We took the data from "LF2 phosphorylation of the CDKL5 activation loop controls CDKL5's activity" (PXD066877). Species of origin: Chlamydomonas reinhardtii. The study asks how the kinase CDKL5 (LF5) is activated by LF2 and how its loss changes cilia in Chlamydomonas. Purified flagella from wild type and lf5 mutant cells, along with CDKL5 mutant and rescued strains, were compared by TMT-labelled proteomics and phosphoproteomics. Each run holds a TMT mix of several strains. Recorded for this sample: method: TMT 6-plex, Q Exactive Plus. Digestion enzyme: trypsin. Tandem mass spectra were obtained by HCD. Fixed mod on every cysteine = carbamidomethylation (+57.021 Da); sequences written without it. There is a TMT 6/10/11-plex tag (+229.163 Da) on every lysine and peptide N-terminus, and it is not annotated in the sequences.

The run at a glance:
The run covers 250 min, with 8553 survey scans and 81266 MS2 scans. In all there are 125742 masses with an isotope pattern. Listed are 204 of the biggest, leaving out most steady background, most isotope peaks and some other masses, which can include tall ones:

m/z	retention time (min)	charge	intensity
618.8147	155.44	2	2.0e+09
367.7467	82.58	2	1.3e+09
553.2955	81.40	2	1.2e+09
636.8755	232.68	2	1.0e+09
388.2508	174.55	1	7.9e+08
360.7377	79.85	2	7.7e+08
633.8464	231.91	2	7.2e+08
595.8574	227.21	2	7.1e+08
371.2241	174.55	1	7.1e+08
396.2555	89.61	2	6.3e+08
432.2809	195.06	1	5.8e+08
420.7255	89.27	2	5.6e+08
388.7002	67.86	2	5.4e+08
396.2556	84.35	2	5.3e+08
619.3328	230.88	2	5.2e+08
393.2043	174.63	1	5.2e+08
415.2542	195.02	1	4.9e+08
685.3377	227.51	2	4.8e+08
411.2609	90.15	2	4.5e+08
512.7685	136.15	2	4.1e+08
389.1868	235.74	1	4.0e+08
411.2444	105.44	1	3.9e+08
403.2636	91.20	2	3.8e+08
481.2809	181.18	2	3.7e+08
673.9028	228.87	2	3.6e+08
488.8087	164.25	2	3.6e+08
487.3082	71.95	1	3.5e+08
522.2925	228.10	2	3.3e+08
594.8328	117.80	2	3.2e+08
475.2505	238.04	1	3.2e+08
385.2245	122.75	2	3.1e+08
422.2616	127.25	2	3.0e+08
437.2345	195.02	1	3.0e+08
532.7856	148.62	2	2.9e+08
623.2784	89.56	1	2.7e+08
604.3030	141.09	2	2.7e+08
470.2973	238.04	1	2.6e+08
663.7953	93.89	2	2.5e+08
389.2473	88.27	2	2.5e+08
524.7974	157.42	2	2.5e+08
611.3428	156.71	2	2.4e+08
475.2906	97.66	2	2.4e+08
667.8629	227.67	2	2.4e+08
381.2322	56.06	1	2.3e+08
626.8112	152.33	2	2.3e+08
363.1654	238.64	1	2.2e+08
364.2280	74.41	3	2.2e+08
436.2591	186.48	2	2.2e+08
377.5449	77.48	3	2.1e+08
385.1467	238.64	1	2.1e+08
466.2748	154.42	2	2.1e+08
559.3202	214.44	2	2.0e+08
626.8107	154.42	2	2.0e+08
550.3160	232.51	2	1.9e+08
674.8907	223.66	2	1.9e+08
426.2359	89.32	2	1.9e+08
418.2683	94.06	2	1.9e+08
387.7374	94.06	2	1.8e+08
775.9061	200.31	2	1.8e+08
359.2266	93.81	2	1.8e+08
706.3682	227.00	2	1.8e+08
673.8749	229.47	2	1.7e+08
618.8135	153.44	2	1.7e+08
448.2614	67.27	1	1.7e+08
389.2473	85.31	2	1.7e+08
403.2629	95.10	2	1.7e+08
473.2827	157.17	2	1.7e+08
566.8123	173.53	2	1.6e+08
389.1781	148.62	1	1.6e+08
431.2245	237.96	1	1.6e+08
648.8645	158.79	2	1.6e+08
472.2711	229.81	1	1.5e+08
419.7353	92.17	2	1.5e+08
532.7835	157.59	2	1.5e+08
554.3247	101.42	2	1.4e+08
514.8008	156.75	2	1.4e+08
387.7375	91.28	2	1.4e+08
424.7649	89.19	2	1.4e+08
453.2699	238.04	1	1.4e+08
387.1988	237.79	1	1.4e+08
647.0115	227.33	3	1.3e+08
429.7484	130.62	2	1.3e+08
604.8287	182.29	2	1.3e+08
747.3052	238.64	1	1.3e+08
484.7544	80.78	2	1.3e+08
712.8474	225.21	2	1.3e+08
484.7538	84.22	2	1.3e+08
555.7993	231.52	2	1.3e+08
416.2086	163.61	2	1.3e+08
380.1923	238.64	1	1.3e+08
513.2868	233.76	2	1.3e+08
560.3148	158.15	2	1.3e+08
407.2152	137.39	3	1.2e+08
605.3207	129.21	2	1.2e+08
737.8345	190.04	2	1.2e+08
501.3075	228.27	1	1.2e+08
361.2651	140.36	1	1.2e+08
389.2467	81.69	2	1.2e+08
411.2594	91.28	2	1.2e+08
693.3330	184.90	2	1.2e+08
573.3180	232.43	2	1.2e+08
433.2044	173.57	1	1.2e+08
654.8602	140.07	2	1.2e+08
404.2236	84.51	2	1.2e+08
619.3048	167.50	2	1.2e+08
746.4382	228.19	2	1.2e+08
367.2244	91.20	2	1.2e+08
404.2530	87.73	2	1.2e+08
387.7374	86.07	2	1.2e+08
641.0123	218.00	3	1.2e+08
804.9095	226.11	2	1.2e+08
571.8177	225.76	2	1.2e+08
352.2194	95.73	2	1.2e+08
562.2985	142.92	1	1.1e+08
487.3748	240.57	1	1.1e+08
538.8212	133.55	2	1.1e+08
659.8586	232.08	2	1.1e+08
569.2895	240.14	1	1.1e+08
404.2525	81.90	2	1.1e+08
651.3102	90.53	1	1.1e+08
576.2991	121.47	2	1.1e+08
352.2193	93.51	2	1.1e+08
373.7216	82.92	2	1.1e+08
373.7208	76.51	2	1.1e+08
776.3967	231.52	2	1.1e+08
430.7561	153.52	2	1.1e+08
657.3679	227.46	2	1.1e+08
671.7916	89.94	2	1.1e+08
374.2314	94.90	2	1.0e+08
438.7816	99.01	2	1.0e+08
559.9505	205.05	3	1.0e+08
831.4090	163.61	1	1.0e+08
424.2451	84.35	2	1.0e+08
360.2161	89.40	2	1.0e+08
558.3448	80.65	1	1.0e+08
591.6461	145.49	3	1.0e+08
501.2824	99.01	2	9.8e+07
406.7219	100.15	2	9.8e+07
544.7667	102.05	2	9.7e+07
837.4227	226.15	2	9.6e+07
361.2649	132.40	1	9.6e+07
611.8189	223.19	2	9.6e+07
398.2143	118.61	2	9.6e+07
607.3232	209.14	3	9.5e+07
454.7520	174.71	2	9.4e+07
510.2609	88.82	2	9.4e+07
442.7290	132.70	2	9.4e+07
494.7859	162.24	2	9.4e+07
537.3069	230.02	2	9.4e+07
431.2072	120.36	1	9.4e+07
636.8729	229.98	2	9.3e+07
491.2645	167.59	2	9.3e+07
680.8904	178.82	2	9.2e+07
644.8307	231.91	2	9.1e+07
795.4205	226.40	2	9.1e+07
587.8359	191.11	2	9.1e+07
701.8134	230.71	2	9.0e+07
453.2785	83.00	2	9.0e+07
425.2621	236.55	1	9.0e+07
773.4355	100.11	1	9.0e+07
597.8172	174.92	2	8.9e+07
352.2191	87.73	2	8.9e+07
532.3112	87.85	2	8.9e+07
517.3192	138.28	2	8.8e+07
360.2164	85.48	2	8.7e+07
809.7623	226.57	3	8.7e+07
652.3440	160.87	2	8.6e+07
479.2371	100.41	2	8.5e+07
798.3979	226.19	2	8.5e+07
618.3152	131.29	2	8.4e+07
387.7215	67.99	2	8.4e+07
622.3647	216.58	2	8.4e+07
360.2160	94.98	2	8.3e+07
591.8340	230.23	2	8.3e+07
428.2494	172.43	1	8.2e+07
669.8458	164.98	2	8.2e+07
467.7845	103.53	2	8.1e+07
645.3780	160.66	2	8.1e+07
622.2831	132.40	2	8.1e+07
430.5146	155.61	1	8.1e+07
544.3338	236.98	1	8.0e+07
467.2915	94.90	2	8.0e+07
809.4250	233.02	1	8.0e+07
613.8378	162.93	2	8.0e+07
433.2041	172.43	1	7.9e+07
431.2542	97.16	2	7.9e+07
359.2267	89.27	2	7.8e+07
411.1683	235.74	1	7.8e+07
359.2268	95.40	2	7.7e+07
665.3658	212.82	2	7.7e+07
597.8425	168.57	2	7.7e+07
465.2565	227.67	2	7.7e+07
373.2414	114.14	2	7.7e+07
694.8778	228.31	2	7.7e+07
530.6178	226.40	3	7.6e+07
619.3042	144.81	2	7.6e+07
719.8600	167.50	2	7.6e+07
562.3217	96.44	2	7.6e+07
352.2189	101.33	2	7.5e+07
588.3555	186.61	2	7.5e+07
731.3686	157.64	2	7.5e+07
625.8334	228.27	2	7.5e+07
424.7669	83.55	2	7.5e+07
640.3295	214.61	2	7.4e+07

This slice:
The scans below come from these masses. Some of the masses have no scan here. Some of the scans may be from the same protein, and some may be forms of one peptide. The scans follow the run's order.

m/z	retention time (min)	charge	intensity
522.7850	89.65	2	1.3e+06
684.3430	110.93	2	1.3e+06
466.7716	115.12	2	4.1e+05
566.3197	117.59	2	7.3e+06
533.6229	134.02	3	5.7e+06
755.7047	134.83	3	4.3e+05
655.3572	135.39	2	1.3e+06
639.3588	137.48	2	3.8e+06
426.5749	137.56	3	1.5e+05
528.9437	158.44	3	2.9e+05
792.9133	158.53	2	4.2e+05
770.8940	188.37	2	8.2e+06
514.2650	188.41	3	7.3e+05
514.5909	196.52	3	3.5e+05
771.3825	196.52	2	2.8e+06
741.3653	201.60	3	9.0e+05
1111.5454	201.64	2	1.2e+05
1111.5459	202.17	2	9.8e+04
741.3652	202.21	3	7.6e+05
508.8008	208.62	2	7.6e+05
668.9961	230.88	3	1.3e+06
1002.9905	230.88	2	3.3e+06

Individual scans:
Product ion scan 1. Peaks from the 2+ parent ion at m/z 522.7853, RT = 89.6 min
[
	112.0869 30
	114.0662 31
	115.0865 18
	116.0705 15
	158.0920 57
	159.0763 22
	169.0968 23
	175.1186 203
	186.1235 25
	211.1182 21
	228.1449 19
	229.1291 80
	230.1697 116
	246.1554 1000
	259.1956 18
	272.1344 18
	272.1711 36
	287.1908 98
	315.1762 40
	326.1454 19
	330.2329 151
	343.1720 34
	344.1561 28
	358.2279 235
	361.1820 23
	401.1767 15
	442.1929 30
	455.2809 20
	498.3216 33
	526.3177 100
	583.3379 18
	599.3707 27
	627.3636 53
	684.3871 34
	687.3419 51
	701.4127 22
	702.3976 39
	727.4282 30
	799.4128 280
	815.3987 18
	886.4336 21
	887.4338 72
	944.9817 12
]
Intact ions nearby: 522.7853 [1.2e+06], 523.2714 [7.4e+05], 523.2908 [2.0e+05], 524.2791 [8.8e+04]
First choice: GAPATGN(deam)AR
Assignment confidence: 0.99
What each peak is:
| m/z | ion |
|---|---|
| 112.0869 | immonium R-NH3 |
| 158.0920 | y_1-NH3 |
| 159.0763 | int. TG |
| 169.0968 | int. AP |
| 175.1186 | y_1 |
| 228.1449 | y_2-H2O |
| 229.1291 | y_2-NH3 |
| 230.1697 | cleaved tag |
| 246.1554 | y_2 |
| 259.1956 | a_1 |
| 287.1908 | b_1 |
| 330.2329 | a_2 |
| 343.1720 | y_3-H2O |
| 344.1561 | y_3-NH3 |
| 358.2279 | b_2 |
| 361.1820 | y_3 |
| 401.1767 | y_4-NH3 |
| 442.1929 | int. PATGN(deam) |
| 455.2809 | b_3 |
| 498.3216 | a_4 |
| 526.3177 | b_4 |
| 599.3707 | a_5 |
| 627.3636 | b_5 |
| 684.3871 | b_6 |
| 687.3419 | y_7 |
| 799.4128 | b_7 |

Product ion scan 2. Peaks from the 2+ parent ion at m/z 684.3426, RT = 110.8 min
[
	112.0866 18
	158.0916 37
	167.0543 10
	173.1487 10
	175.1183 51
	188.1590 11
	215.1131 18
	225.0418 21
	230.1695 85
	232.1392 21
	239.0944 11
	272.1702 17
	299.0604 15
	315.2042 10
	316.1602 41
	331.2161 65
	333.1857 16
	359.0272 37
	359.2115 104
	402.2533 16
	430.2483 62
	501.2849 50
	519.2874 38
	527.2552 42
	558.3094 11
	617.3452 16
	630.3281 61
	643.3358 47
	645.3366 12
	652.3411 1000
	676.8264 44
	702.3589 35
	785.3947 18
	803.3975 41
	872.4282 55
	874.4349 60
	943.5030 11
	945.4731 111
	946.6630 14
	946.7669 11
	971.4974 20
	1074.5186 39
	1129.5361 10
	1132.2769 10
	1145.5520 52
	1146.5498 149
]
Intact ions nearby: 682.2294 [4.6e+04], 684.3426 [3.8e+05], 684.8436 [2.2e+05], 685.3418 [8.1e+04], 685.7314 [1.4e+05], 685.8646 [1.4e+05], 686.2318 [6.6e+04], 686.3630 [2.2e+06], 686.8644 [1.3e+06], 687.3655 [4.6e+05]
First choice: EAAGSGM(ox)SVTGR
Assignment confidence: 0.99
What each peak is:
| m/z | ion |
|---|---|
| 112.0866 | immonium R-NH3 |
| 158.0916 | y_1-NH3 |
| 175.1183 | y_1 |
| 215.1131 | y_2-NH3 |
| 230.1695 | cleaved tag |
| 232.1392 | y_2 |
| 316.1602 | y_3-NH3 |
| 331.2161 | a_1 |
| 333.1857 | y_3 |
| 359.2115 | b_1 |
| 402.2533 | a_2 |
| 430.2483 | b_2 |
| 501.2849 | b_3 |
| 519.2874 | y_5 |
| 558.3094 | b_4 |
| 617.3452 | a_5 |
| 645.3366 | b_5 |
| 652.3411 | precursor-CH4SO++ |
| 702.3589 | b_6 |
| 785.3947 | b_7-CH4SO |
| 803.3975 | y_9-CH4SO |
| 872.4282 | b_8-CH4SO |
| 874.4349 | y_10-CH4SO |
| 945.4731 | y_11-CH4SO |
| 971.4974 | b_9-CH4SO |

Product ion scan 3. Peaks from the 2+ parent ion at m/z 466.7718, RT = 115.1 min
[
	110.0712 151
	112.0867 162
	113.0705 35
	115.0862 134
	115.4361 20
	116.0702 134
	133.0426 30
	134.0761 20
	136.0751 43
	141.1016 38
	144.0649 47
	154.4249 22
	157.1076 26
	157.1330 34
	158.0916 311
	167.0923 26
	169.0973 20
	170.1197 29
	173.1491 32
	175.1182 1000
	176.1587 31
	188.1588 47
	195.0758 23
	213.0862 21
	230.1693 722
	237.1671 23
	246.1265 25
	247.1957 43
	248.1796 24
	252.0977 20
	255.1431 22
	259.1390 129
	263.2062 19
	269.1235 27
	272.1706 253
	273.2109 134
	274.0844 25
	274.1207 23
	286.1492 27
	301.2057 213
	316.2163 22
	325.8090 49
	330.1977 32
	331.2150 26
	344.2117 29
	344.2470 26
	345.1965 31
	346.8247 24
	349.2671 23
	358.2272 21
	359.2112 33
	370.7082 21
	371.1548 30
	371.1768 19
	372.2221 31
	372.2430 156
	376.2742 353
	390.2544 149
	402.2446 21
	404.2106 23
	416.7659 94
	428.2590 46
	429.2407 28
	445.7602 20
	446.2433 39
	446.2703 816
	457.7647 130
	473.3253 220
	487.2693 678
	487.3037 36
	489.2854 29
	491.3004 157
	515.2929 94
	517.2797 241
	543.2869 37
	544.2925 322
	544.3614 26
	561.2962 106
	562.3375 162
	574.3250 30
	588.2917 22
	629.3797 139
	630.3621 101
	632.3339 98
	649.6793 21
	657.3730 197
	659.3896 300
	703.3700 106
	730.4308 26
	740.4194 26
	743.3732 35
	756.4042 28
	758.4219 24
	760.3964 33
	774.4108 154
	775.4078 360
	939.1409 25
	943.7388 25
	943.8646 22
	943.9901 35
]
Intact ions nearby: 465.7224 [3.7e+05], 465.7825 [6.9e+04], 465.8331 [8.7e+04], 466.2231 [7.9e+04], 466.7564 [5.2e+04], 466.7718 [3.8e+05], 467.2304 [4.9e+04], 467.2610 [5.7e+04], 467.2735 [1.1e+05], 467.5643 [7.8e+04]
First choice: AADGLTR
Assignment confidence: 0.95
What each peak is:
| m/z | ion |
|---|---|
| 112.0867 | immonium R-NH3 |
| 157.1076 | y_1-H2O |
| 158.0916 | y_1-NH3 |
| 175.1182 | y_1 |
| 230.1693 | cleaved tag |
| 259.1390 | y_2-NH3 |
| 273.2109 | a_1 |
| 301.2057 | b_1 |
| 344.2470 | a_2 |
| 372.2221 | y_3-NH3 |
| 372.2430 | b_2 |
| 428.2590 | y_4-H2O |
| 429.2407 | y_4-NH3 |
| 446.2703 | y_4 |
| 457.7647 | precursor-H2O++ |
| 487.2693 | b_3 |
| 543.2869 | y_5-H2O |
| 544.2925 | b_4 |
| 561.2962 | y_5 |
| 629.3797 | a_5 |
| 632.3339 | y_6 |
| 657.3730 | b_5 |
| 730.4308 | a_6 |
| 758.4219 | b_6 |

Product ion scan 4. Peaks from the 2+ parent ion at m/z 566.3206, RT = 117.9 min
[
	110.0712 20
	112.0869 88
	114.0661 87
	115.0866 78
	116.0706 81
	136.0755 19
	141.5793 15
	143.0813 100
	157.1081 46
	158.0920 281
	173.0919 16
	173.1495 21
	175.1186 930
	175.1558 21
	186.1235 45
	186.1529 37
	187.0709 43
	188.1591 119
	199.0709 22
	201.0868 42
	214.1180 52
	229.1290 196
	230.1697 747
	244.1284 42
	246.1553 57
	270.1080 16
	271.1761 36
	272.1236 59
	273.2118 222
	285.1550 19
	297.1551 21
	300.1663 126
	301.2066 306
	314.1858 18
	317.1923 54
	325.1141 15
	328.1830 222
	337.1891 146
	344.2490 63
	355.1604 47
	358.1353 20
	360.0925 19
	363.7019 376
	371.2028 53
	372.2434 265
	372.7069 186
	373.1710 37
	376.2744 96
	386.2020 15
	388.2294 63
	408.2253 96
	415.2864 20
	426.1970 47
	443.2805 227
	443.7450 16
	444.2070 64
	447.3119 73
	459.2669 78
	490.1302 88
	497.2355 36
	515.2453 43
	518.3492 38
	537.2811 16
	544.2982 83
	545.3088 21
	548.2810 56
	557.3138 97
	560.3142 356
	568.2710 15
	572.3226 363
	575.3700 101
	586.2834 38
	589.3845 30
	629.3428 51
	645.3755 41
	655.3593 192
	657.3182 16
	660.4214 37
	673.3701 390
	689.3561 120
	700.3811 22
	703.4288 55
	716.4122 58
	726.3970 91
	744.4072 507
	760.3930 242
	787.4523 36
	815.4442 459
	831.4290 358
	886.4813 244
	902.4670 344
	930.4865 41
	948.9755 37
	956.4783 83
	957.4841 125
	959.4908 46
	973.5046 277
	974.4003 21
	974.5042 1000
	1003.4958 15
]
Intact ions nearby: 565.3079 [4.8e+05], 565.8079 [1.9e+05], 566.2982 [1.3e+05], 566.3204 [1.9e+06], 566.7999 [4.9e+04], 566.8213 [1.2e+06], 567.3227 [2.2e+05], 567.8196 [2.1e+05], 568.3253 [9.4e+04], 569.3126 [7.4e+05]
First choice: AAAETAAAAR
Assignment confidence: 0.99
What each peak is:
| m/z | ion |
|---|---|
| 112.0869 | immonium R-NH3 |
| 115.0866 | int. AA-CO |
| 143.0813 | int. AA |
| 157.1081 | y_1-H2O |
| 158.0920 | y_1-NH3 |
| 173.0919 | int. TA |
| 175.1186 | y_1 |
| 201.0868 | int. AE |
| 214.1180 | int. AAA |
| 229.1290 | y_2-NH3 |
| 230.1697 | cleaved tag |
| 244.1284 | int. TAA |
| 246.1553 | y_2 |
| 272.1236 | int. AAE |
| 273.2118 | a_1 |
| 285.1550 | int. AAAA |
| 300.1663 | y_3-NH3 |
| 301.2066 | b_1 |
| 317.1923 | y_3 |
| 344.2490 | a_2 |
| 371.2028 | y_4-NH3 |
| 372.2434 | b_2 |
| 373.1710 | int. AAET |
| 388.2294 | y_4 |
| 415.2864 | a_3 |
| 443.2805 | b_3 |
| 459.2669 | y_5 |
| 557.3138 | precursor-H2O++ |
| 560.3142 | y_6 |
| 572.3226 | b_4 |
| 645.3755 | a_5 |
| 655.3593 | b_5-H2O |
| 673.3701 | b_5 |
| 689.3561 | y_7 |
| 716.4122 | a_6 |
| 726.3970 | b_6-H2O |
| 744.4072 | b_6 |
| 760.3930 | y_8 |
| 787.4523 | a_7 |
| 815.4442 | b_7 |
| 831.4290 | y_9 |
| 886.4813 | b_8 |

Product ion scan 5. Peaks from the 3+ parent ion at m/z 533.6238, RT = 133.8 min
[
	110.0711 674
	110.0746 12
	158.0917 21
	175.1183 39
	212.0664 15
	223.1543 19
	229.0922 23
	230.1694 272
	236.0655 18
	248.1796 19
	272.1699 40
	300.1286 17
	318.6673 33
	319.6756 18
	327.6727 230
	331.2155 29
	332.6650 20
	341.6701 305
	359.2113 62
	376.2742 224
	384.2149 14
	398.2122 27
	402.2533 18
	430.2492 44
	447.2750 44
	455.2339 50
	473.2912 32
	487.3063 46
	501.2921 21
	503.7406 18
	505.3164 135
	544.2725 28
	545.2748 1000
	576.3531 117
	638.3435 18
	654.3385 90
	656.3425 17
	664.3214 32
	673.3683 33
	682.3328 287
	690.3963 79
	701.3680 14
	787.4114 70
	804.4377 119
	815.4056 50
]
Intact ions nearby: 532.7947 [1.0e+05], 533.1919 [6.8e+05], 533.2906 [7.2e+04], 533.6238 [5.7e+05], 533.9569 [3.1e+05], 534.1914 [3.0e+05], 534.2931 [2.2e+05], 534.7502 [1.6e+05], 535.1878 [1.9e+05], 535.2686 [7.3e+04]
First choice: EADHINNAEK
Assignment confidence: 0.99
What each peak is:
| m/z | ion |
|---|---|
| 110.0711 | immonium H |
| 229.0922 | int. NN |
| 230.1694 | cleaved tag |
| 300.1286 | int. NNA |
| 331.2155 | a_1 |
| 332.6650 | b_4-H2O++ |
| 341.6701 | b_4++ |
| 359.2113 | b_1 |
| 376.2742 | y_1 |
| 398.2122 | b_5++ |
| 402.2533 | a_2 |
| 430.2492 | b_2 |
| 455.2339 | b_6++ |
| 487.3063 | y_2-H2O |
| 503.7406 | b_7-NH3++ |
| 505.3164 | y_2 |
| 545.2748 | b_3 |
| 576.3531 | y_3 |
| 654.3385 | a_4 |
| 664.3214 | b_4-H2O |
| 673.3683 | y_4-NH3 |
| 682.3328 | b_4 |
| 690.3963 | y_4 |
| 787.4114 | y_5-NH3 |
| 804.4377 | y_5 |

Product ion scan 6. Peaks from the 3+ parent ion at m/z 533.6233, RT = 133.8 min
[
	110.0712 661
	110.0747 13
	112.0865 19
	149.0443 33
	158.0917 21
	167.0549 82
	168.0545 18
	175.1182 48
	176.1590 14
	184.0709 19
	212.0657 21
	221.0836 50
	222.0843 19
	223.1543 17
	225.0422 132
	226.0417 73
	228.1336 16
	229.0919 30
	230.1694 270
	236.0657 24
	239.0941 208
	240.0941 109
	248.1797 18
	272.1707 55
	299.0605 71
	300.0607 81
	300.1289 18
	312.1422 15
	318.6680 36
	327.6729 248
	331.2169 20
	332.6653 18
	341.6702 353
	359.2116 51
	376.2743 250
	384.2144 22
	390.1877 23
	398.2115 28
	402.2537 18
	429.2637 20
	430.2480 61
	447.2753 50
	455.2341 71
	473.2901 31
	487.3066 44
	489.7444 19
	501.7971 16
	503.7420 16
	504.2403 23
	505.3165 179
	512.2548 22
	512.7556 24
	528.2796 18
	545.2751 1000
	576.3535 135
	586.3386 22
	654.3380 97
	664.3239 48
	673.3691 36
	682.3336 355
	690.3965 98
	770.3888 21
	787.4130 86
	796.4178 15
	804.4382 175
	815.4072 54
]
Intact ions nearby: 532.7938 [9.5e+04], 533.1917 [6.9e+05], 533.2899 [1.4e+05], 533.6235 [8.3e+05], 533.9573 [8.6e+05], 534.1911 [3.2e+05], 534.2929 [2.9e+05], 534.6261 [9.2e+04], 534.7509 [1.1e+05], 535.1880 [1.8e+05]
Same precursor as scan 5 and at about the same time. Shared peaks include scan 5's b_4++, b_5++, b_6++, y_1, y_2, y_3, y_4 and y_5.
First choice: EADHINNAEK
Assignment confidence: 0.99
What each peak is:
| m/z | ion |
|---|---|
| 110.0712 | immonium H |
| 228.1336 | int. IN |
| 229.0919 | int. NN |
| 230.1694 | cleaved tag |
| 300.1289 | int. NNA |
| 331.2169 | a_1 |
| 332.6653 | b_4-H2O++ |
| 341.6702 | b_4++ |
| 359.2116 | b_1 |
| 376.2743 | y_1 |
| 398.2115 | b_5++ |
| 402.2537 | a_2 |
| 430.2480 | b_2 |
| 455.2341 | b_6++ |
| 487.3066 | y_2-H2O |
| 503.7420 | b_7-NH3++ |
| 505.3165 | y_2 |
| 512.2548 | b_7++ |
| 512.7556 | b_7++ 13C |
| 545.2751 | b_3 |
| 576.3535 | y_3 |
| 654.3380 | a_4 |
| 664.3239 | b_4-H2O |
| 673.3691 | y_4-NH3 |
| 682.3336 | b_4 |
| 690.3965 | y_4 |
| 787.4130 | y_5-NH3 |
| 804.4382 | y_5 |

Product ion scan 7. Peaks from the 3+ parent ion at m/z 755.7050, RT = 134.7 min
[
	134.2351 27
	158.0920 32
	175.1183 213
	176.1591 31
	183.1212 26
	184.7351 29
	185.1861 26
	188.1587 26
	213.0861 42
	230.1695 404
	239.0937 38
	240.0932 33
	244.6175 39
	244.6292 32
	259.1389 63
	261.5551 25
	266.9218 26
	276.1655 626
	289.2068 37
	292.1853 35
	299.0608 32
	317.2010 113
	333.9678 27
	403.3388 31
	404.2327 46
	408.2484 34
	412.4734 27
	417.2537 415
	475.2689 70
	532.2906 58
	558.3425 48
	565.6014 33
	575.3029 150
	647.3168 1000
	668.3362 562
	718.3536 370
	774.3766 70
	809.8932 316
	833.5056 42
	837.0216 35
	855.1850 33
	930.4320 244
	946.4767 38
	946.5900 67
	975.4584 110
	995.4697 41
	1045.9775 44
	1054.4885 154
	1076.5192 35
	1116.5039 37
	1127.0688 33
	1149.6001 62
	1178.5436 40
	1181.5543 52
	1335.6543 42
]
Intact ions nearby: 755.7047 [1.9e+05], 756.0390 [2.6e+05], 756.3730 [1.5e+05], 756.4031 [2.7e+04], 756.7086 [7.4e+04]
First choice: SSAGDAPDGEGSGDKAETR
Assignment confidence: 0.99
What each peak is:
| m/z | ion |
|---|---|
| 158.0920 | y_1-NH3 |
| 175.1183 | y_1 |
| 213.0861 | int. PD |
| 230.1695 | cleaved tag |
| 259.1389 | y_2-NH3 |
| 276.1655 | y_2 |
| 289.2068 | a_1 |
| 317.2010 | b_1 |
| 404.2327 | b_2 |
| 408.2484 | y_5-H2O++ |
| 417.2537 | y_5++ |
| 475.2689 | b_3 |
| 532.2906 | b_4 |
| 558.3425 | int. KAE |
| 575.3029 | y_9++ |
| 647.3168 | b_5 |
| 668.3362 | y_11++ |
| 718.3536 | b_6 |
| 774.3766 | y_13++ |
| 809.8932 | y_14++ |
| 833.5056 | y_5 |
| 930.4320 | b_8 |
| 995.4697 | b_17++ |
| 1116.5039 | b_10 |
| 1149.6001 | y_9 |
| 1335.6543 | y_11 |

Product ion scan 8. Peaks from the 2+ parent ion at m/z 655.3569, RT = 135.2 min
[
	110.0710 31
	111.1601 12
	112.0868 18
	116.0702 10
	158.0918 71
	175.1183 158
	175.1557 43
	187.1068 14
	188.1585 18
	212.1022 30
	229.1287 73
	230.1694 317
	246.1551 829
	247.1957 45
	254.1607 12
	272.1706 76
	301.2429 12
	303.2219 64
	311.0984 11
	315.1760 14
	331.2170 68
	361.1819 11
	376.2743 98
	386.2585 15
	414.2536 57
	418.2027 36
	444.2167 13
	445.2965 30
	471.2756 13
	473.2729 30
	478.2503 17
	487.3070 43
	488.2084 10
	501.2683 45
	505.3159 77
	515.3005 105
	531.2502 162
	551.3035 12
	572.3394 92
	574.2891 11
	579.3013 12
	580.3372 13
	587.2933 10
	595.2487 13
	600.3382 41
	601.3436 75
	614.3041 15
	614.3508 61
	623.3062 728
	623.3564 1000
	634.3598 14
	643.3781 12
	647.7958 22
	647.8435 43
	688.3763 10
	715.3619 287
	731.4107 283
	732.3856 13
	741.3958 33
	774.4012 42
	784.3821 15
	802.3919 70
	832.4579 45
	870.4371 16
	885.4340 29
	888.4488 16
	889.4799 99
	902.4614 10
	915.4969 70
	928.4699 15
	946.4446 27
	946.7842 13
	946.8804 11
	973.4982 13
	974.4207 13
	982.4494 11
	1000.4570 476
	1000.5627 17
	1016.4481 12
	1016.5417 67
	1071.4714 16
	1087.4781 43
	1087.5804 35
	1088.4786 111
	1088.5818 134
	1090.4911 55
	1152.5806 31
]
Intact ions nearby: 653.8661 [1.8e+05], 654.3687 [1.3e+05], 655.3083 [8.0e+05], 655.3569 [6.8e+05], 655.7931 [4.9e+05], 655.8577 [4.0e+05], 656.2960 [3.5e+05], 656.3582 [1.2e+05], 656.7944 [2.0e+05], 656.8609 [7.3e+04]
First choice: TM(ox)TPEEK
Assignment confidence: 0.90
What each peak is:
| m/z | ion |
|---|---|
| 230.1694 | cleaved tag |
| 303.2219 | a_1 |
| 331.2170 | b_1 |
| 376.2743 | y_1 |
| 414.2536 | b_2-CH4SO |
| 478.2503 | b_2 |
| 487.3070 | y_2-H2O |
| 505.3159 | y_2 |
| 515.3005 | b_3-CH4SO |
| 551.3035 | a_3 |
| 579.3013 | b_3 |
| 623.3564 | precursor-CH4SO++ |
| 634.3598 | y_3 |
| 731.4107 | y_4 |
| 741.3958 | b_5-CH4SO |
| 832.4579 | y_5 |
| 870.4371 | b_6-CH4SO |
| 915.4969 | y_6-CH4SO |

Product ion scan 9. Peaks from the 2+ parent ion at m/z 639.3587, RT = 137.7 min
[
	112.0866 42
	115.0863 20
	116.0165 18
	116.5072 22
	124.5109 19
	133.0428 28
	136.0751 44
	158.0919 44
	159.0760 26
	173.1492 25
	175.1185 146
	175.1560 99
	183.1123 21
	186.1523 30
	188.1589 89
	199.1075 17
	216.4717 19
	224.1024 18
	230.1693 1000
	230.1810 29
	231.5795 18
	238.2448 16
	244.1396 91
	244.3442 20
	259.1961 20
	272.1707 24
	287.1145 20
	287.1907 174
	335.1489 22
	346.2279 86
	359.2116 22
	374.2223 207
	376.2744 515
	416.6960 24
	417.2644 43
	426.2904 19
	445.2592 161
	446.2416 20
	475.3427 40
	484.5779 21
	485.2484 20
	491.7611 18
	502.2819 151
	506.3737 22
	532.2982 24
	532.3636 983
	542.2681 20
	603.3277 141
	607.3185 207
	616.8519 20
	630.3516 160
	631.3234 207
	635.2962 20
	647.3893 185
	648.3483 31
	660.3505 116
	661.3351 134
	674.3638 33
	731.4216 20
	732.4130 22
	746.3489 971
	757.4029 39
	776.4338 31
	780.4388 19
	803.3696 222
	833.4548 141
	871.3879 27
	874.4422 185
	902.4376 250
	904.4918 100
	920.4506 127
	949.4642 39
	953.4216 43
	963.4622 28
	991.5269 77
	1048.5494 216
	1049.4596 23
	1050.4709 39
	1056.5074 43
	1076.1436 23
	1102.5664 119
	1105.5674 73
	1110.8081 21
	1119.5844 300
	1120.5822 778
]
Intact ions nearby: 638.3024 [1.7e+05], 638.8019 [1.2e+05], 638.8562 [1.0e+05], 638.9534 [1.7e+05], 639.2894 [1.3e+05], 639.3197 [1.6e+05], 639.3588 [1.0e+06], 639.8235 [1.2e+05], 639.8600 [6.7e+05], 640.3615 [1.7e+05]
First choice: GSAGEDGVK
Assignment confidence: 0.99
What each peak is:
| m/z | ion |
|---|---|
| 159.0760 | int. SA |
| 230.1693 | cleaved tag |
| 259.1961 | a_1 |
| 287.1907 | b_1 |
| 346.2279 | a_2 |
| 374.2223 | b_2 |
| 376.2744 | y_1 |
| 417.2644 | a_3 |
| 445.2592 | b_3 |
| 475.3427 | y_2 |
| 502.2819 | b_4 |
| 532.3636 | y_3 |
| 603.3277 | a_5 |
| 630.3516 | precursor-H2O++ |
| 631.3234 | b_5 |
| 647.3893 | y_4 |
| 746.3489 | b_6 |
| 776.4338 | y_5 |
| 803.3696 | b_7 |
| 833.4548 | y_6 |
| 874.4422 | a_8 |
| 902.4376 | b_8 |
| 904.4918 | y_7 |
| 991.5269 | y_8 |

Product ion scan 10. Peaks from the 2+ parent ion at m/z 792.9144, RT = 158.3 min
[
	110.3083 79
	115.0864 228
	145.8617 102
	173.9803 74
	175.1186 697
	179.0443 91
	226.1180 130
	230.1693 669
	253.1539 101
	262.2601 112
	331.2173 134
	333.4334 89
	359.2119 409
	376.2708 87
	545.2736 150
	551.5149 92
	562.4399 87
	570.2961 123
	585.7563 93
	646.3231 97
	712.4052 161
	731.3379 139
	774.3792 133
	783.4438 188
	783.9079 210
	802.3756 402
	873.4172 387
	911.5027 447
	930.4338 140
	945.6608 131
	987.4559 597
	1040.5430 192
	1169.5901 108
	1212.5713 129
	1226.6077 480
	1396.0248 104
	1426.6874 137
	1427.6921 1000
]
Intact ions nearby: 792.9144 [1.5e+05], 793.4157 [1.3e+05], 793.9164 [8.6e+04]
First choice: EGEEGAAGGPQVVR
Assignment confidence: 0.99
What each peak is:
| m/z | ion |
|---|---|
| 175.1186 | y_1 |
| 226.1180 | int. PQ |
| 230.1693 | cleaved tag |
| 331.2173 | a_1 |
| 359.2119 | b_1 |
| 545.2736 | b_3 |
| 712.4052 | y_7 |
| 731.3379 | b_5 |
| 774.3792 | a_6 |
| 783.4438 | y_8 |
| 783.9079 | precursor-H2O++ |
| 802.3756 | b_6 |
| 873.4172 | b_7 |
| 911.5027 | y_10 |
| 930.4338 | b_8 |
| 987.4559 | b_9 |
| 1040.5430 | y_11 |
| 1169.5901 | y_12 |
| 1212.5713 | b_11 |
| 1226.6077 | y_13 |

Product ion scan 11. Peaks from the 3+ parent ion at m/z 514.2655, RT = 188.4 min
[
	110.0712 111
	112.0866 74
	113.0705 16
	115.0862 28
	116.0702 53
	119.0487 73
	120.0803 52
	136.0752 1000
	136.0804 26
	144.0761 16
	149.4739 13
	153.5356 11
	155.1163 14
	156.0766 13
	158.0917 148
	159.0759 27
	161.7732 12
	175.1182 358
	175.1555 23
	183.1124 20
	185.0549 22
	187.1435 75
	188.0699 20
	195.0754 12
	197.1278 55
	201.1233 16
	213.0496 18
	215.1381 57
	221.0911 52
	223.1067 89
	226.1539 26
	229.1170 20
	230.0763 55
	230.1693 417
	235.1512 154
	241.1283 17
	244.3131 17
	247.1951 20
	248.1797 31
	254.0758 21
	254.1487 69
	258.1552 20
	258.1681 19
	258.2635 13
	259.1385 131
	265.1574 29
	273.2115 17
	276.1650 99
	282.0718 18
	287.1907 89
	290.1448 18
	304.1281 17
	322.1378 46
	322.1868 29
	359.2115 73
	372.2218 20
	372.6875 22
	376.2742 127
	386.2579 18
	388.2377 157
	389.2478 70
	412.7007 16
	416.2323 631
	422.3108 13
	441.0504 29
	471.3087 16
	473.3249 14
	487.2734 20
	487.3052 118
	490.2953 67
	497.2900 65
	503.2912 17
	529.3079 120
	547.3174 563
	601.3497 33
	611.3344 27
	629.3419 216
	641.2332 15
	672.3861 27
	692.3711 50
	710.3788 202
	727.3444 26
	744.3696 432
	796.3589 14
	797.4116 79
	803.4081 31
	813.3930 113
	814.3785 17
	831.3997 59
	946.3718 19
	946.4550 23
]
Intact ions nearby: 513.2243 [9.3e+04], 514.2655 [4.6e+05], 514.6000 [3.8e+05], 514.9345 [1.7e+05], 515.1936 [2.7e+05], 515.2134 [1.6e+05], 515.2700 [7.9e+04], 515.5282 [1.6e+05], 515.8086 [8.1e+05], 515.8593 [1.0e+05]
First choice: GEVNDSYGTITR
Assignment confidence: 0.99
What each peak is:
| m/z | ion |
|---|---|
| 112.0866 | immonium R-NH3 |
| 136.0752 | immonium Y |
| 158.0917 | y_1-NH3 |
| 159.0759 | int. GT |
| 175.1182 | y_1 |
| 187.1435 | int. TI-CO |
| 197.1278 | int. TI-H2O |
| 201.1233 | int. EV-CO |
| 215.1381 | int. TI |
| 221.0911 | int. YG |
| 229.1170 | int. EV |
| 230.0763 | int. ND |
| 230.1693 | cleaved tag |
| 258.1552 | y_2-H2O |
| 259.1385 | y_2-NH3 |
| 265.1574 | y_5-H2O++ |
| 276.1650 | y_2 |
| 287.1907 | b_1 |
| 304.1281 | int. YGT-H2O |
| 322.1378 | int. YGT |
| 372.2218 | y_3-NH3 |
| 388.2377 | a_2 |
| 389.2478 | y_3 |
| 416.2323 | b_2 |
| 487.3052 | a_3 |
| 490.2953 | y_4 |
| 497.2900 | b_3-H2O |
| 529.3079 | y_5-H2O |
| 547.3174 | y_5 |
| 601.3497 | a_4 |
| 611.3344 | b_4-H2O |
| 629.3419 | b_4 |
| 692.3711 | y_6-H2O |
| 710.3788 | y_6 |
| 727.3444 | b_5-NH3 |
| 744.3696 | b_5 |
| 797.4116 | y_7 |
| 803.4081 | a_6 |
| 813.3930 | b_6-H2O |
| 814.3785 | b_6-NH3 |
| 831.3997 | b_6 |

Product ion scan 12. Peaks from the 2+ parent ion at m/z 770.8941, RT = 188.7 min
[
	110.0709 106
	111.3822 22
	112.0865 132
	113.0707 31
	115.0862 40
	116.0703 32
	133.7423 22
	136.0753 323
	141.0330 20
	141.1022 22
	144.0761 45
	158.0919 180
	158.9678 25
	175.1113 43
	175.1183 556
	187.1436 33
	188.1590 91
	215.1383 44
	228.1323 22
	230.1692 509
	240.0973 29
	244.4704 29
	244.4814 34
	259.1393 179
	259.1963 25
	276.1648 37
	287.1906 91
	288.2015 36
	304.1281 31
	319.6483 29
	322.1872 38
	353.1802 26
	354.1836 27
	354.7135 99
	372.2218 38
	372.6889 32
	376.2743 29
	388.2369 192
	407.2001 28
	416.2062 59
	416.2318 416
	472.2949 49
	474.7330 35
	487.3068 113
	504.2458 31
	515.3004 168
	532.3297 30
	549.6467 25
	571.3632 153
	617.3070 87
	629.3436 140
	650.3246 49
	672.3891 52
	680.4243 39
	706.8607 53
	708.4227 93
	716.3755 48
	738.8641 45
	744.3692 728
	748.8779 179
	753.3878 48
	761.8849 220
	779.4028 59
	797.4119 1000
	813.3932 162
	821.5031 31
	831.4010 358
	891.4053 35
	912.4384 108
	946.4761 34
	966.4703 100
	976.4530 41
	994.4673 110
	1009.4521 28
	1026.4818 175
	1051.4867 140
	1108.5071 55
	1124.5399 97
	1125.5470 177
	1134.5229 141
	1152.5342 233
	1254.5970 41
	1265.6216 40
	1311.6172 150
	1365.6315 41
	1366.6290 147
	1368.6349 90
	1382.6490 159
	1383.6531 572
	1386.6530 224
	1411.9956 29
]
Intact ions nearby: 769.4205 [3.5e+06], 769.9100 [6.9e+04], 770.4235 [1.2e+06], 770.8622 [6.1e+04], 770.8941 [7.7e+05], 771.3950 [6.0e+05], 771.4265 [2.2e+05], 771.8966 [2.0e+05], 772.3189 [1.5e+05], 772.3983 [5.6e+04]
The same neutral mass as scan 11, at another charge and at about the same time. Shared peaks include that scan's b_1, b_2, b_4, b_5, b_6, y_1, y_2 and y_7.
First choice: GEVNDSYGTITR
Assignment confidence: 0.99
What each peak is:
| m/z | ion |
|---|---|
| 112.0865 | immonium R-NH3 |
| 136.0753 | immonium Y |
| 158.0919 | y_1-NH3 |
| 175.1183 | y_1 |
| 187.1436 | int. TI-CO |
| 215.1383 | int. TI |
| 230.1692 | cleaved tag |
| 259.1393 | y_2-NH3 |
| 259.1963 | a_1 |
| 276.1648 | y_2 |
| 287.1906 | b_1 |
| 372.2218 | y_3-NH3 |
| 388.2369 | a_2 |
| 416.2318 | b_2 |
| 487.3068 | a_3 |
| 515.3004 | b_3 |
| 629.3436 | b_4 |
| 716.3755 | a_5 |
| 744.3692 | b_5 |
| 761.8849 | precursor-H2O++ |
| 779.4028 | y_7-H2O |
| 797.4119 | y_7 |
| 813.3932 | b_6-H2O |
| 831.4010 | b_6 |
| 912.4384 | y_8 |
| 966.4703 | a_7 |
| 976.4530 | b_7-H2O |
| 994.4673 | b_7 |
| 1009.4521 | y_9-NH3 |
| 1026.4818 | y_9 |
| 1051.4867 | b_8 |
| 1124.5399 | a_9 |
| 1125.5470 | y_10 |
| 1134.5229 | b_9-H2O |
| 1152.5342 | b_9 |
| 1254.5970 | y_11 |
| 1265.6216 | b_10 |

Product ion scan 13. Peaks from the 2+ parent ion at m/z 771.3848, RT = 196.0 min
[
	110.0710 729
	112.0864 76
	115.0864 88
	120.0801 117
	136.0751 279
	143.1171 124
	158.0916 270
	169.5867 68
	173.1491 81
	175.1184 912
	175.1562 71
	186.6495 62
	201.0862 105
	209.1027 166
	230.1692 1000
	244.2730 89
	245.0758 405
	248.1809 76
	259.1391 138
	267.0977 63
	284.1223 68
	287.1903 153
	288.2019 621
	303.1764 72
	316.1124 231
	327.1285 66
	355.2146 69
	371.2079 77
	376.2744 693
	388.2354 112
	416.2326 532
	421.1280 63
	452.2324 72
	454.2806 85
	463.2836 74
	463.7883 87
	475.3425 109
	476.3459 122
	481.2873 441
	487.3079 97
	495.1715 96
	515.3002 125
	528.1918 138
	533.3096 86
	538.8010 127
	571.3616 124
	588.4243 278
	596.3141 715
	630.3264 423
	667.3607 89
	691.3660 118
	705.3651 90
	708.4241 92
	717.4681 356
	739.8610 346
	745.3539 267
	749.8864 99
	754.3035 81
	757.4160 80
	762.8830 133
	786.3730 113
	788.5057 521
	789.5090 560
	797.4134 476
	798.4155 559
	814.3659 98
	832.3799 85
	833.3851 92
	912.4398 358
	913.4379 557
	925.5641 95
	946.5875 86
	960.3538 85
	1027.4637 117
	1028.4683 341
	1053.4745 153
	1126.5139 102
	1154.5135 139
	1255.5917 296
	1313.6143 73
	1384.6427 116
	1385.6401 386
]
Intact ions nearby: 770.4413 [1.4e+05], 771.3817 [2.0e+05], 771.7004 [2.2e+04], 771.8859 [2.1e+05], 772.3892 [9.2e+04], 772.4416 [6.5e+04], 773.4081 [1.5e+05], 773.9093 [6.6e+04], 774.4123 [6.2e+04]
Relative to scan 11, this peptide measures about 0.98 Da heavier. Shared peaks include scan 11's b_1, b_2, y_1 and y_7. Moved by the same mass: that scan's b_4 to 630.3264, b_5 to 745.3539, b_6 to 832.3799.
First choice: GEVN(deam)DSYGTITR
Assignment confidence: 0.99
What each peak is:
| m/z | ion |
|---|---|
| 112.0864 | immonium R-NH3 |
| 136.0751 | immonium Y |
| 158.0916 | y_1-NH3 |
| 175.1184 | y_1 |
| 230.1692 | cleaved tag |
| 259.1391 | y_2-NH3 |
| 287.1903 | b_1 |
| 388.2354 | a_2 |
| 416.2326 | b_2 |
| 487.3079 | a_3 |
| 515.3002 | b_3 |
| 630.3264 | b_4 |
| 745.3539 | b_5 |
| 797.4134 | y_7 |
| 832.3799 | b_6 |
| 833.3851 | b_6 13C |
| 912.4398 | y_8 |
| 1027.4637 | y_9 |

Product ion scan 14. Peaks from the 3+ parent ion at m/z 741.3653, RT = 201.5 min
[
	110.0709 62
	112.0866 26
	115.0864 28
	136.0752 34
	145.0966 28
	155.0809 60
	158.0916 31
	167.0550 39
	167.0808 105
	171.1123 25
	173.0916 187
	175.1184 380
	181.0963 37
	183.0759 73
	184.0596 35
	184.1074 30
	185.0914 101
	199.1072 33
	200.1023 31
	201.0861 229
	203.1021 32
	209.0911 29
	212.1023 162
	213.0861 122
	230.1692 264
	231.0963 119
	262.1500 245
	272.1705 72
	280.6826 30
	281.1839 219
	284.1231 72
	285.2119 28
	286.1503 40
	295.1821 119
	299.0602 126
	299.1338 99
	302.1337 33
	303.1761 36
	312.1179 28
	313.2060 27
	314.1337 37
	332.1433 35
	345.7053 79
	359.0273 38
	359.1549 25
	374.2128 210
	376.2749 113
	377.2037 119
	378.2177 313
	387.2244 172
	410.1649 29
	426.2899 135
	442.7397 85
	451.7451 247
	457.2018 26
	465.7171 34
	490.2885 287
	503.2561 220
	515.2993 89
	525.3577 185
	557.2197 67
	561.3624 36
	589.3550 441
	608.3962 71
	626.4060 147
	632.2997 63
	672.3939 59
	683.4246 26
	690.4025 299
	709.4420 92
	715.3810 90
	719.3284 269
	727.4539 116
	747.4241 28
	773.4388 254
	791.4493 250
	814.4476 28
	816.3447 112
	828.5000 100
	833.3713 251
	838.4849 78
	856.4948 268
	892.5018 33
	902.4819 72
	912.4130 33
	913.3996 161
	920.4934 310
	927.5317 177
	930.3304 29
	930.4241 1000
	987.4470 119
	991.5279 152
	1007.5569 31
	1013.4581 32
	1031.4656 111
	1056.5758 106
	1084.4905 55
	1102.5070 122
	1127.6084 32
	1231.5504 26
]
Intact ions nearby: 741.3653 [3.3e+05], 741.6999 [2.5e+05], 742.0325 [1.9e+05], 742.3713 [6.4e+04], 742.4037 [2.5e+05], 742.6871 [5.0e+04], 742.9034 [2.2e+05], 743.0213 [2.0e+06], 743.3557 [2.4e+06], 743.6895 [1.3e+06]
First choice: M(ox)LVTTEAEATPNSEEAQR
Assignment confidence: 0.99
What each peak is:
| m/z | ion |
|---|---|
| 112.0866 | immonium R-NH3 |
| 145.0966 | int. AT-CO |
| 155.0809 | int. AT-H2O |
| 158.0916 | y_1-NH3 |
| 171.1123 | int. TP-CO |
| 173.0916 | int. AT |
| 175.1184 | y_1 |
| 181.0963 | int. TP-H2O |
| 183.0759 | int. EA-H2O |
| 184.1074 | int. PN-CO |
| 185.0914 | int. TT-H2O |
| 199.1072 | int. TP |
| 200.1023 | int. AQ |
| 201.0861 | int. EA |
| 203.1021 | int. TT |
| 212.1023 | int. PN |
| 213.0861 | int. TE-H2O |
| 230.1692 | cleaved tag |
| 231.0963 | int. TE |
| 284.1231 | int. TEA-H2O |
| 286.1503 | y_2-NH3 |
| 299.1338 | int. PNS |
| 302.1337 | int. TEA |
| 303.1761 | y_2 |
| 314.1337 | int. TTE-H2O |
| 332.1433 | int. TTE |
| 374.2128 | y_3 |
| 377.2037 | b_1 |
| 426.2899 | b_2-CH4SO |
| 457.2018 | y_8-NH3++ |
| 465.7171 | y_8++ |
| 490.2885 | b_2 |
| 503.2561 | y_4 |
| 525.3577 | b_3-CH4SO |
| 557.2197 | int. PNSEE |
| 561.3624 | a_3 |
| 589.3550 | b_3 |
| 626.4060 | b_4-CH4SO |
| 632.2997 | y_5 |
| 672.3939 | b_4-H2O |
| 690.4025 | b_4 |
| 719.3284 | y_6 |
| 727.4539 | b_5-CH4SO |
| 773.4388 | b_5-H2O |
| 791.4493 | b_5 |
| 816.3447 | y_7-NH3 |
| 833.3713 | y_7 |
| 856.4948 | b_6-CH4SO |
| 892.5018 | a_6 |
| 902.4819 | b_6-H2O |
| 912.4130 | y_8-H2O |
| 913.3996 | y_8-NH3 |
| 920.4934 | b_6 |
| 927.5317 | b_7-CH4SO |
| 930.4241 | y_8 |
| 991.5279 | b_7 |
| 1013.4581 | y_9-H2O |
| 1031.4656 | y_9 |
| 1056.5758 | b_8-CH4SO |
| 1084.4905 | y_10-H2O |
| 1102.5070 | y_10 |
| 1127.6084 | b_9-CH4SO |
| 1231.5504 | y_11 |

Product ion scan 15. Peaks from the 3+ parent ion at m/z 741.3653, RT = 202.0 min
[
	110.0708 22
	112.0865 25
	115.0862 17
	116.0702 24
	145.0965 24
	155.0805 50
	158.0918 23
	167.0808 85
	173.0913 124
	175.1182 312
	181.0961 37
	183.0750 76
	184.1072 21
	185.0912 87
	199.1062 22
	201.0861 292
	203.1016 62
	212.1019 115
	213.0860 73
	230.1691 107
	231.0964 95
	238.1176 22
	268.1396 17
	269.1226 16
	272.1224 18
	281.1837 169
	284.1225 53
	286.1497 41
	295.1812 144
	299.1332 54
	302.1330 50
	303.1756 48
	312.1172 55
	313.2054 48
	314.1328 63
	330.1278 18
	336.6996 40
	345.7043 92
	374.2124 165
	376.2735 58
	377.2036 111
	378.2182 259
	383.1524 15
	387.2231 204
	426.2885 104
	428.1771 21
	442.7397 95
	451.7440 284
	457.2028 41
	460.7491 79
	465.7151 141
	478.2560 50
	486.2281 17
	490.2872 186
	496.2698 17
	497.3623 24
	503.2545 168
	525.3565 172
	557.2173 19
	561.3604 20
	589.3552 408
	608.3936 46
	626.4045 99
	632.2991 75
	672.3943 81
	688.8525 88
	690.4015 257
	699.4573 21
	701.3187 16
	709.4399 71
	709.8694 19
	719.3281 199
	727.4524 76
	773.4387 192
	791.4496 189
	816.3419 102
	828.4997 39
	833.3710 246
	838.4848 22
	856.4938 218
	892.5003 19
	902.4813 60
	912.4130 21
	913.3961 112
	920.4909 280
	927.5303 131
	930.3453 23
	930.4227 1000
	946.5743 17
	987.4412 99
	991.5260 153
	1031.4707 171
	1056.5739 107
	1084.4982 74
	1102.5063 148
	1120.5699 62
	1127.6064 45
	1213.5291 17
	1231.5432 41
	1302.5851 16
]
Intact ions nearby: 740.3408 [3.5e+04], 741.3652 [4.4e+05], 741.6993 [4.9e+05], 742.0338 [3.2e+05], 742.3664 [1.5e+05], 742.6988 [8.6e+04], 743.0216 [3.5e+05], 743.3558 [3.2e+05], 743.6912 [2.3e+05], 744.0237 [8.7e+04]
Same precursor as scan 14. The peaks in common include that scan's y_5, y_6, y_7, y_8, y_8++, y_9, y_10 and y_11.
First choice: M(ox)LVTTEAEATPNSEEAQR
Assignment confidence: 0.99
What each peak is:
| m/z | ion |
|---|---|
| 112.0865 | immonium R-NH3 |
| 145.0965 | int. AT-CO |
| 155.0805 | int. AT-H2O |
| 158.0918 | y_1-NH3 |
| 173.0913 | int. AT |
| 175.1182 | y_1 |
| 181.0961 | int. TP-H2O |
| 183.0750 | int. EA-H2O |
| 184.1072 | int. PN-CO |
| 185.0912 | int. TT-H2O |
| 199.1062 | int. TP |
| 201.0861 | int. EA |
| 203.1016 | int. TT |
| 212.1019 | int. PN |
| 213.0860 | int. TE-H2O |
| 230.1691 | cleaved tag |
| 231.0964 | int. TE |
| 272.1224 | int. AEA |
| 284.1225 | int. TEA-H2O |
| 286.1497 | y_2-NH3 |
| 299.1332 | int. PNS |
| 302.1330 | int. TEA |
| 303.1756 | y_2 |
| 312.1172 | int. EAE-H2O |
| 330.1278 | int. EAE |
| 374.2124 | y_3 |
| 377.2036 | b_1 |
| 426.2885 | b_2-CH4SO |
| 428.1771 | int. PNSE |
| 457.2028 | y_8-NH3++ |
| 465.7151 | y_8++ |
| 486.2281 | y_4-NH3 |
| 490.2872 | b_2 |
| 503.2545 | y_4 |
| 525.3565 | b_3-CH4SO |
| 557.2173 | int. PNSEE |
| 561.3604 | a_3 |
| 589.3552 | b_3 |
| 626.4045 | b_4-CH4SO |
| 632.2991 | y_5 |
| 672.3943 | b_4-H2O |
| 690.4015 | b_4 |
| 701.3187 | y_6-H2O |
| 719.3281 | y_6 |
| 727.4524 | b_5-CH4SO |
| 773.4387 | b_5-H2O |
| 791.4496 | b_5 |
| 816.3419 | y_7-NH3 |
| 833.3710 | y_7 |
| 856.4938 | b_6-CH4SO |
| 892.5003 | a_6 |
| 902.4813 | b_6-H2O |
| 912.4130 | y_8-H2O |
| 913.3961 | y_8-NH3 |
| 920.4909 | b_6 |
| 927.5303 | b_7-CH4SO |
| 930.4227 | y_8 |
| 991.5260 | b_7 |
| 1031.4707 | y_9 |
| 1056.5739 | b_8-CH4SO |
| 1084.4982 | y_10-H2O |
| 1102.5063 | y_10 |
| 1120.5699 | b_8 |
| 1127.6064 | b_9-CH4SO |
| 1213.5291 | y_11-H2O |
| 1231.5432 | y_11 |
| 1302.5851 | y_12 |

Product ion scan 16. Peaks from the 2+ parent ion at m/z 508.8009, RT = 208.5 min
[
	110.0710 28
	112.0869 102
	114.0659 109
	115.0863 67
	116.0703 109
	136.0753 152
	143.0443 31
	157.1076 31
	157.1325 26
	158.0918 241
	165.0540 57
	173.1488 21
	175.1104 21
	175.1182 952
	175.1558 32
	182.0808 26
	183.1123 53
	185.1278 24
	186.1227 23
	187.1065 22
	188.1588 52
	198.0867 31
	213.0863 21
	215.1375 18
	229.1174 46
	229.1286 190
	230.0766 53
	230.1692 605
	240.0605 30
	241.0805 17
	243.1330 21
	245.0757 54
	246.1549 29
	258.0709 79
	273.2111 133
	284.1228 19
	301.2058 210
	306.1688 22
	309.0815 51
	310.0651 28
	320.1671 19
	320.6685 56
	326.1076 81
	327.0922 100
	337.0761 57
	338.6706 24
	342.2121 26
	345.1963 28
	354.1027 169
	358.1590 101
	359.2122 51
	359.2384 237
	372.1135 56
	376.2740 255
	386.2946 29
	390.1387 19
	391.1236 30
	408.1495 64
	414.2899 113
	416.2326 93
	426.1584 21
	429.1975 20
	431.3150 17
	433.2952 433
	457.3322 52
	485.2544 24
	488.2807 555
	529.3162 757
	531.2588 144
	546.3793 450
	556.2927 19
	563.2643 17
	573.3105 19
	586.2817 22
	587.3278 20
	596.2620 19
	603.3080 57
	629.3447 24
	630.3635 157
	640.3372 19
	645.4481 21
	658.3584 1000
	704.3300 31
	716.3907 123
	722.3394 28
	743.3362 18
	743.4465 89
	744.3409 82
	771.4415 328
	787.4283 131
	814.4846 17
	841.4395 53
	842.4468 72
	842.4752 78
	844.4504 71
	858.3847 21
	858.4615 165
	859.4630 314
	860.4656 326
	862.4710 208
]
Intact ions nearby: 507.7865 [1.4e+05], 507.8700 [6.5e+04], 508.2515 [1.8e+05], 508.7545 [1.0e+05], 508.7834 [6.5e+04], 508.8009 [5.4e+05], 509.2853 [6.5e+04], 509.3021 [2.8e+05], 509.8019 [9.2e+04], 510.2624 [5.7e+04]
First choice: ALDELAR
Assignment confidence: 0.99
What each peak is:
| m/z | ion |
|---|---|
| 112.0869 | immonium R-NH3 |
| 157.1076 | y_1-H2O |
| 157.1325 | int. LA-CO |
| 158.0918 | y_1-NH3 |
| 175.1182 | y_1 |
| 185.1278 | int. LA |
| 215.1375 | int. EL-CO |
| 229.1174 | int. LD |
| 229.1286 | y_2-NH3 |
| 230.1692 | cleaved tag |
| 243.1330 | int. EL |
| 245.0757 | int. DE |
| 246.1549 | y_2 |
| 273.2111 | a_1 |
| 301.2058 | b_1 |
| 342.2121 | y_3-NH3 |
| 358.1590 | int. LDE |
| 359.2384 | y_3 |
| 386.2946 | a_2 |
| 414.2899 | b_2 |
| 429.1975 | int. DELA |
| 488.2807 | y_4 |
| 529.3162 | b_3 |
| 586.2817 | y_5-NH3 |
| 603.3080 | y_5 |
| 630.3635 | a_4 |
| 658.3584 | b_4 |
| 716.3907 | y_6 |
| 743.4465 | a_5 |
| 771.4415 | b_5 |
| 814.4846 | a_6 |
| 842.4752 | b_6 |

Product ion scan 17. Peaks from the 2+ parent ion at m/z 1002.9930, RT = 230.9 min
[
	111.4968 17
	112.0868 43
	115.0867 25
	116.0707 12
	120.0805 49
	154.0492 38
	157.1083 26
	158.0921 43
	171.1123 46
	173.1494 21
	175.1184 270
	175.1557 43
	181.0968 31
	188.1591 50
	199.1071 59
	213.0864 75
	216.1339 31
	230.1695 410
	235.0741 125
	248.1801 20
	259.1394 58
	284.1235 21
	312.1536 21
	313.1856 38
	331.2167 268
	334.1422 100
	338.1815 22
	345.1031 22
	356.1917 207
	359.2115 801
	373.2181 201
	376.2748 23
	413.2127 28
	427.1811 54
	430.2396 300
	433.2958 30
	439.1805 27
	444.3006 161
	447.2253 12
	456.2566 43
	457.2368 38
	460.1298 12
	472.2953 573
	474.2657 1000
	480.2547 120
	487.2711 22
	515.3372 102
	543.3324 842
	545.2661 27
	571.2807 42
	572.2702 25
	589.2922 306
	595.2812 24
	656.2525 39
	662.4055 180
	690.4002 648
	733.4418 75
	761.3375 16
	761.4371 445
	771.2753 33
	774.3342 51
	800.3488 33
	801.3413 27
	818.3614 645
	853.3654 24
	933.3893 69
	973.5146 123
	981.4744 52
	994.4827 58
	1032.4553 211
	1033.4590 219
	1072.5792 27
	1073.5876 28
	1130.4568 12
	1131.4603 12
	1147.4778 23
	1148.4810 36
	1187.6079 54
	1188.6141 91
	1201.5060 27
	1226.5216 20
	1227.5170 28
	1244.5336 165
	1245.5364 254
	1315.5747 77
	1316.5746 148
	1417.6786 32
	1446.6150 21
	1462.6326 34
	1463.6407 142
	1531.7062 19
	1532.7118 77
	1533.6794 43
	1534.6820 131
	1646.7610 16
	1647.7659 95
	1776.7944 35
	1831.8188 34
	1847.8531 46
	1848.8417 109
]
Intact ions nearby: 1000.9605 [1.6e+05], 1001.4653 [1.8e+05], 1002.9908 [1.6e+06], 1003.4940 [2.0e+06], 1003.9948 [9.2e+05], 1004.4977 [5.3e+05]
First choice: ELAFAPDVDGGDDTPTR
Assignment confidence: 0.99
What each peak is:
| m/z | ion |
|---|---|
| 112.0868 | immonium R-NH3 |
| 120.0805 | immonium F |
| 157.1083 | y_1-H2O |
| 158.0921 | y_1-NH3 |
| 171.1123 | int. TP-CO |
| 175.1184 | y_1 |
| 181.0968 | int. TP-H2O |
| 199.1071 | int. TP |
| 213.0864 | int. PD |
| 230.1695 | cleaved tag |
| 259.1394 | y_2-NH3 |
| 284.1235 | int. APD |
| 312.1536 | int. PDV |
| 331.2167 | a_1 |
| 345.1031 | int. DGGD |
| 356.1917 | y_3-NH3 |
| 359.2115 | b_1 |
| 373.2181 | y_3 |
| 427.1811 | int. PDVD |
| 444.3006 | a_2 |
| 456.2566 | y_4-H2O |
| 457.2368 | y_4-NH3 |
| 472.2953 | b_2 |
| 474.2657 | y_4 |
| 515.3372 | a_3 |
| 543.3324 | b_3 |
| 571.2807 | y_5-H2O |
| 572.2702 | y_5-NH3 |
| 589.2922 | y_5 |
| 662.4055 | a_4 |
| 690.4002 | b_4 |
| 733.4418 | a_5 |
| 761.3375 | y_7 |
| 761.4371 | b_5 |
| 800.3488 | y_8-H2O |
| 801.3413 | y_8-NH3 |
| 818.3614 | y_8 |
| 933.3893 | y_9 |
| 973.5146 | b_7 |
| 1032.4553 | y_10 |
| 1033.4590 | y_10 13C |
| 1072.5792 | b_8 |
| 1073.5876 | b_8 13C |
| 1130.4568 | y_11-NH3 |
| 1131.4603 | y_11-NH3 13C |
| 1147.4778 | y_11 |
| 1187.6079 | b_9 |
| 1226.5216 | y_12-H2O |
| 1227.5170 | y_12-NH3 |
| 1244.5336 | y_12 |
| 1315.5747 | y_13 |
| 1462.6326 | y_14 |
| 1531.7062 | b_13 |
| 1533.6794 | y_15 |
| 1646.7610 | y_16 |

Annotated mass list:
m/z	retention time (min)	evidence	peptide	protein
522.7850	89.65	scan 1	GAPATGN(deam)AR	1,3-beta-glucan synthase (A0A2K3CZX6)
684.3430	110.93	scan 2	EAAGSGM(ox)SVTGR	1,3-beta-glucan synthase (A0A2K3CZX6)
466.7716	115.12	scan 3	AADGLTR	1,3-beta-glucan synthase (A0A2K3CZX6)
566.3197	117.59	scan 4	AAAETAAAAR	1,3-beta-glucan synthase (A0A2K3CZX6)
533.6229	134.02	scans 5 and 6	EADHINNAEK	1,3-beta-glucan synthase (A0A2K3CZX6)
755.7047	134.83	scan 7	SSAGDAPDGEGSGDKAETR	1,3-beta-glucan synthase (A0A2K3CZX6)
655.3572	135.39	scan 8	TM(ox)TPEEK	1,3-beta-glucan synthase (A0A2K3CZX6)
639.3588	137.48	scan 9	GSAGEDGVK	1,3-beta-glucan synthase (A0A2K3CZX6)
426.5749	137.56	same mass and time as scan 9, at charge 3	GSAGEDGVK	1,3-beta-glucan synthase (A0A2K3CZX6)
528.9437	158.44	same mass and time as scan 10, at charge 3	EGEEGAAGGPQVVR	1,3-beta-glucan synthase (A0A2K3CZX6)
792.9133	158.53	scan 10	EGEEGAAGGPQVVR	1,3-beta-glucan synthase (A0A2K3CZX6)
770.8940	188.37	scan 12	GEVNDSYGTITR	1,3-beta-glucan synthase (A0A2K3CZX6)
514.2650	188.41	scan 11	GEVNDSYGTITR	1,3-beta-glucan synthase (A0A2K3CZX6)
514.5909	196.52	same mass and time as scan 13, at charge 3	GEVN(deam)DSYGTITR	1,3-beta-glucan synthase (A0A2K3CZX6)
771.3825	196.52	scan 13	GEVN(deam)DSYGTITR	1,3-beta-glucan synthase (A0A2K3CZX6)
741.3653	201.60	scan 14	M(ox)LVTTEAEATPNSEEAQR	1,3-beta-glucan synthase (A0A2K3CZX6)
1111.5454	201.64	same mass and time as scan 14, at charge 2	M(ox)LVTTEAEATPNSEEAQR	1,3-beta-glucan synthase (A0A2K3CZX6)
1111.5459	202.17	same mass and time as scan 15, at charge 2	M(ox)LVTTEAEATPNSEEAQR	1,3-beta-glucan synthase (A0A2K3CZX6)
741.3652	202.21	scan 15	M(ox)LVTTEAEATPNSEEAQR	1,3-beta-glucan synthase (A0A2K3CZX6)
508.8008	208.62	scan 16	ALDELAR	1,3-beta-glucan synthase (A0A2K3CZX6)
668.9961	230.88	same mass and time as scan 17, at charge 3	ELAFAPDVDGGDDTPTR	1,3-beta-glucan synthase (A0A2K3CZX6)
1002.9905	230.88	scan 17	ELAFAPDVDGGDDTPTR	1,3-beta-glucan synthase (A0A2K3CZX6)

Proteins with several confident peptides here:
- Scans 1, 2, 3, 4, 5, 6, 7, 8, 9, 10, 11, 12, 13, 14, 15, 16 and 17: 13 peptides of 1,3-beta-glucan synthase (CHLRE_13g574900v5, A0A2K3CZX6). These scans cover residues 566-577, 1166-1172, 1250-1268, 1308-1316, 1404-1412, 1457-1466, 1490-1501, 1965-1981, 2002-2015, 2307-2313, 2357-2366, 2572-2589 and 2732-2738 of its 3592 residues.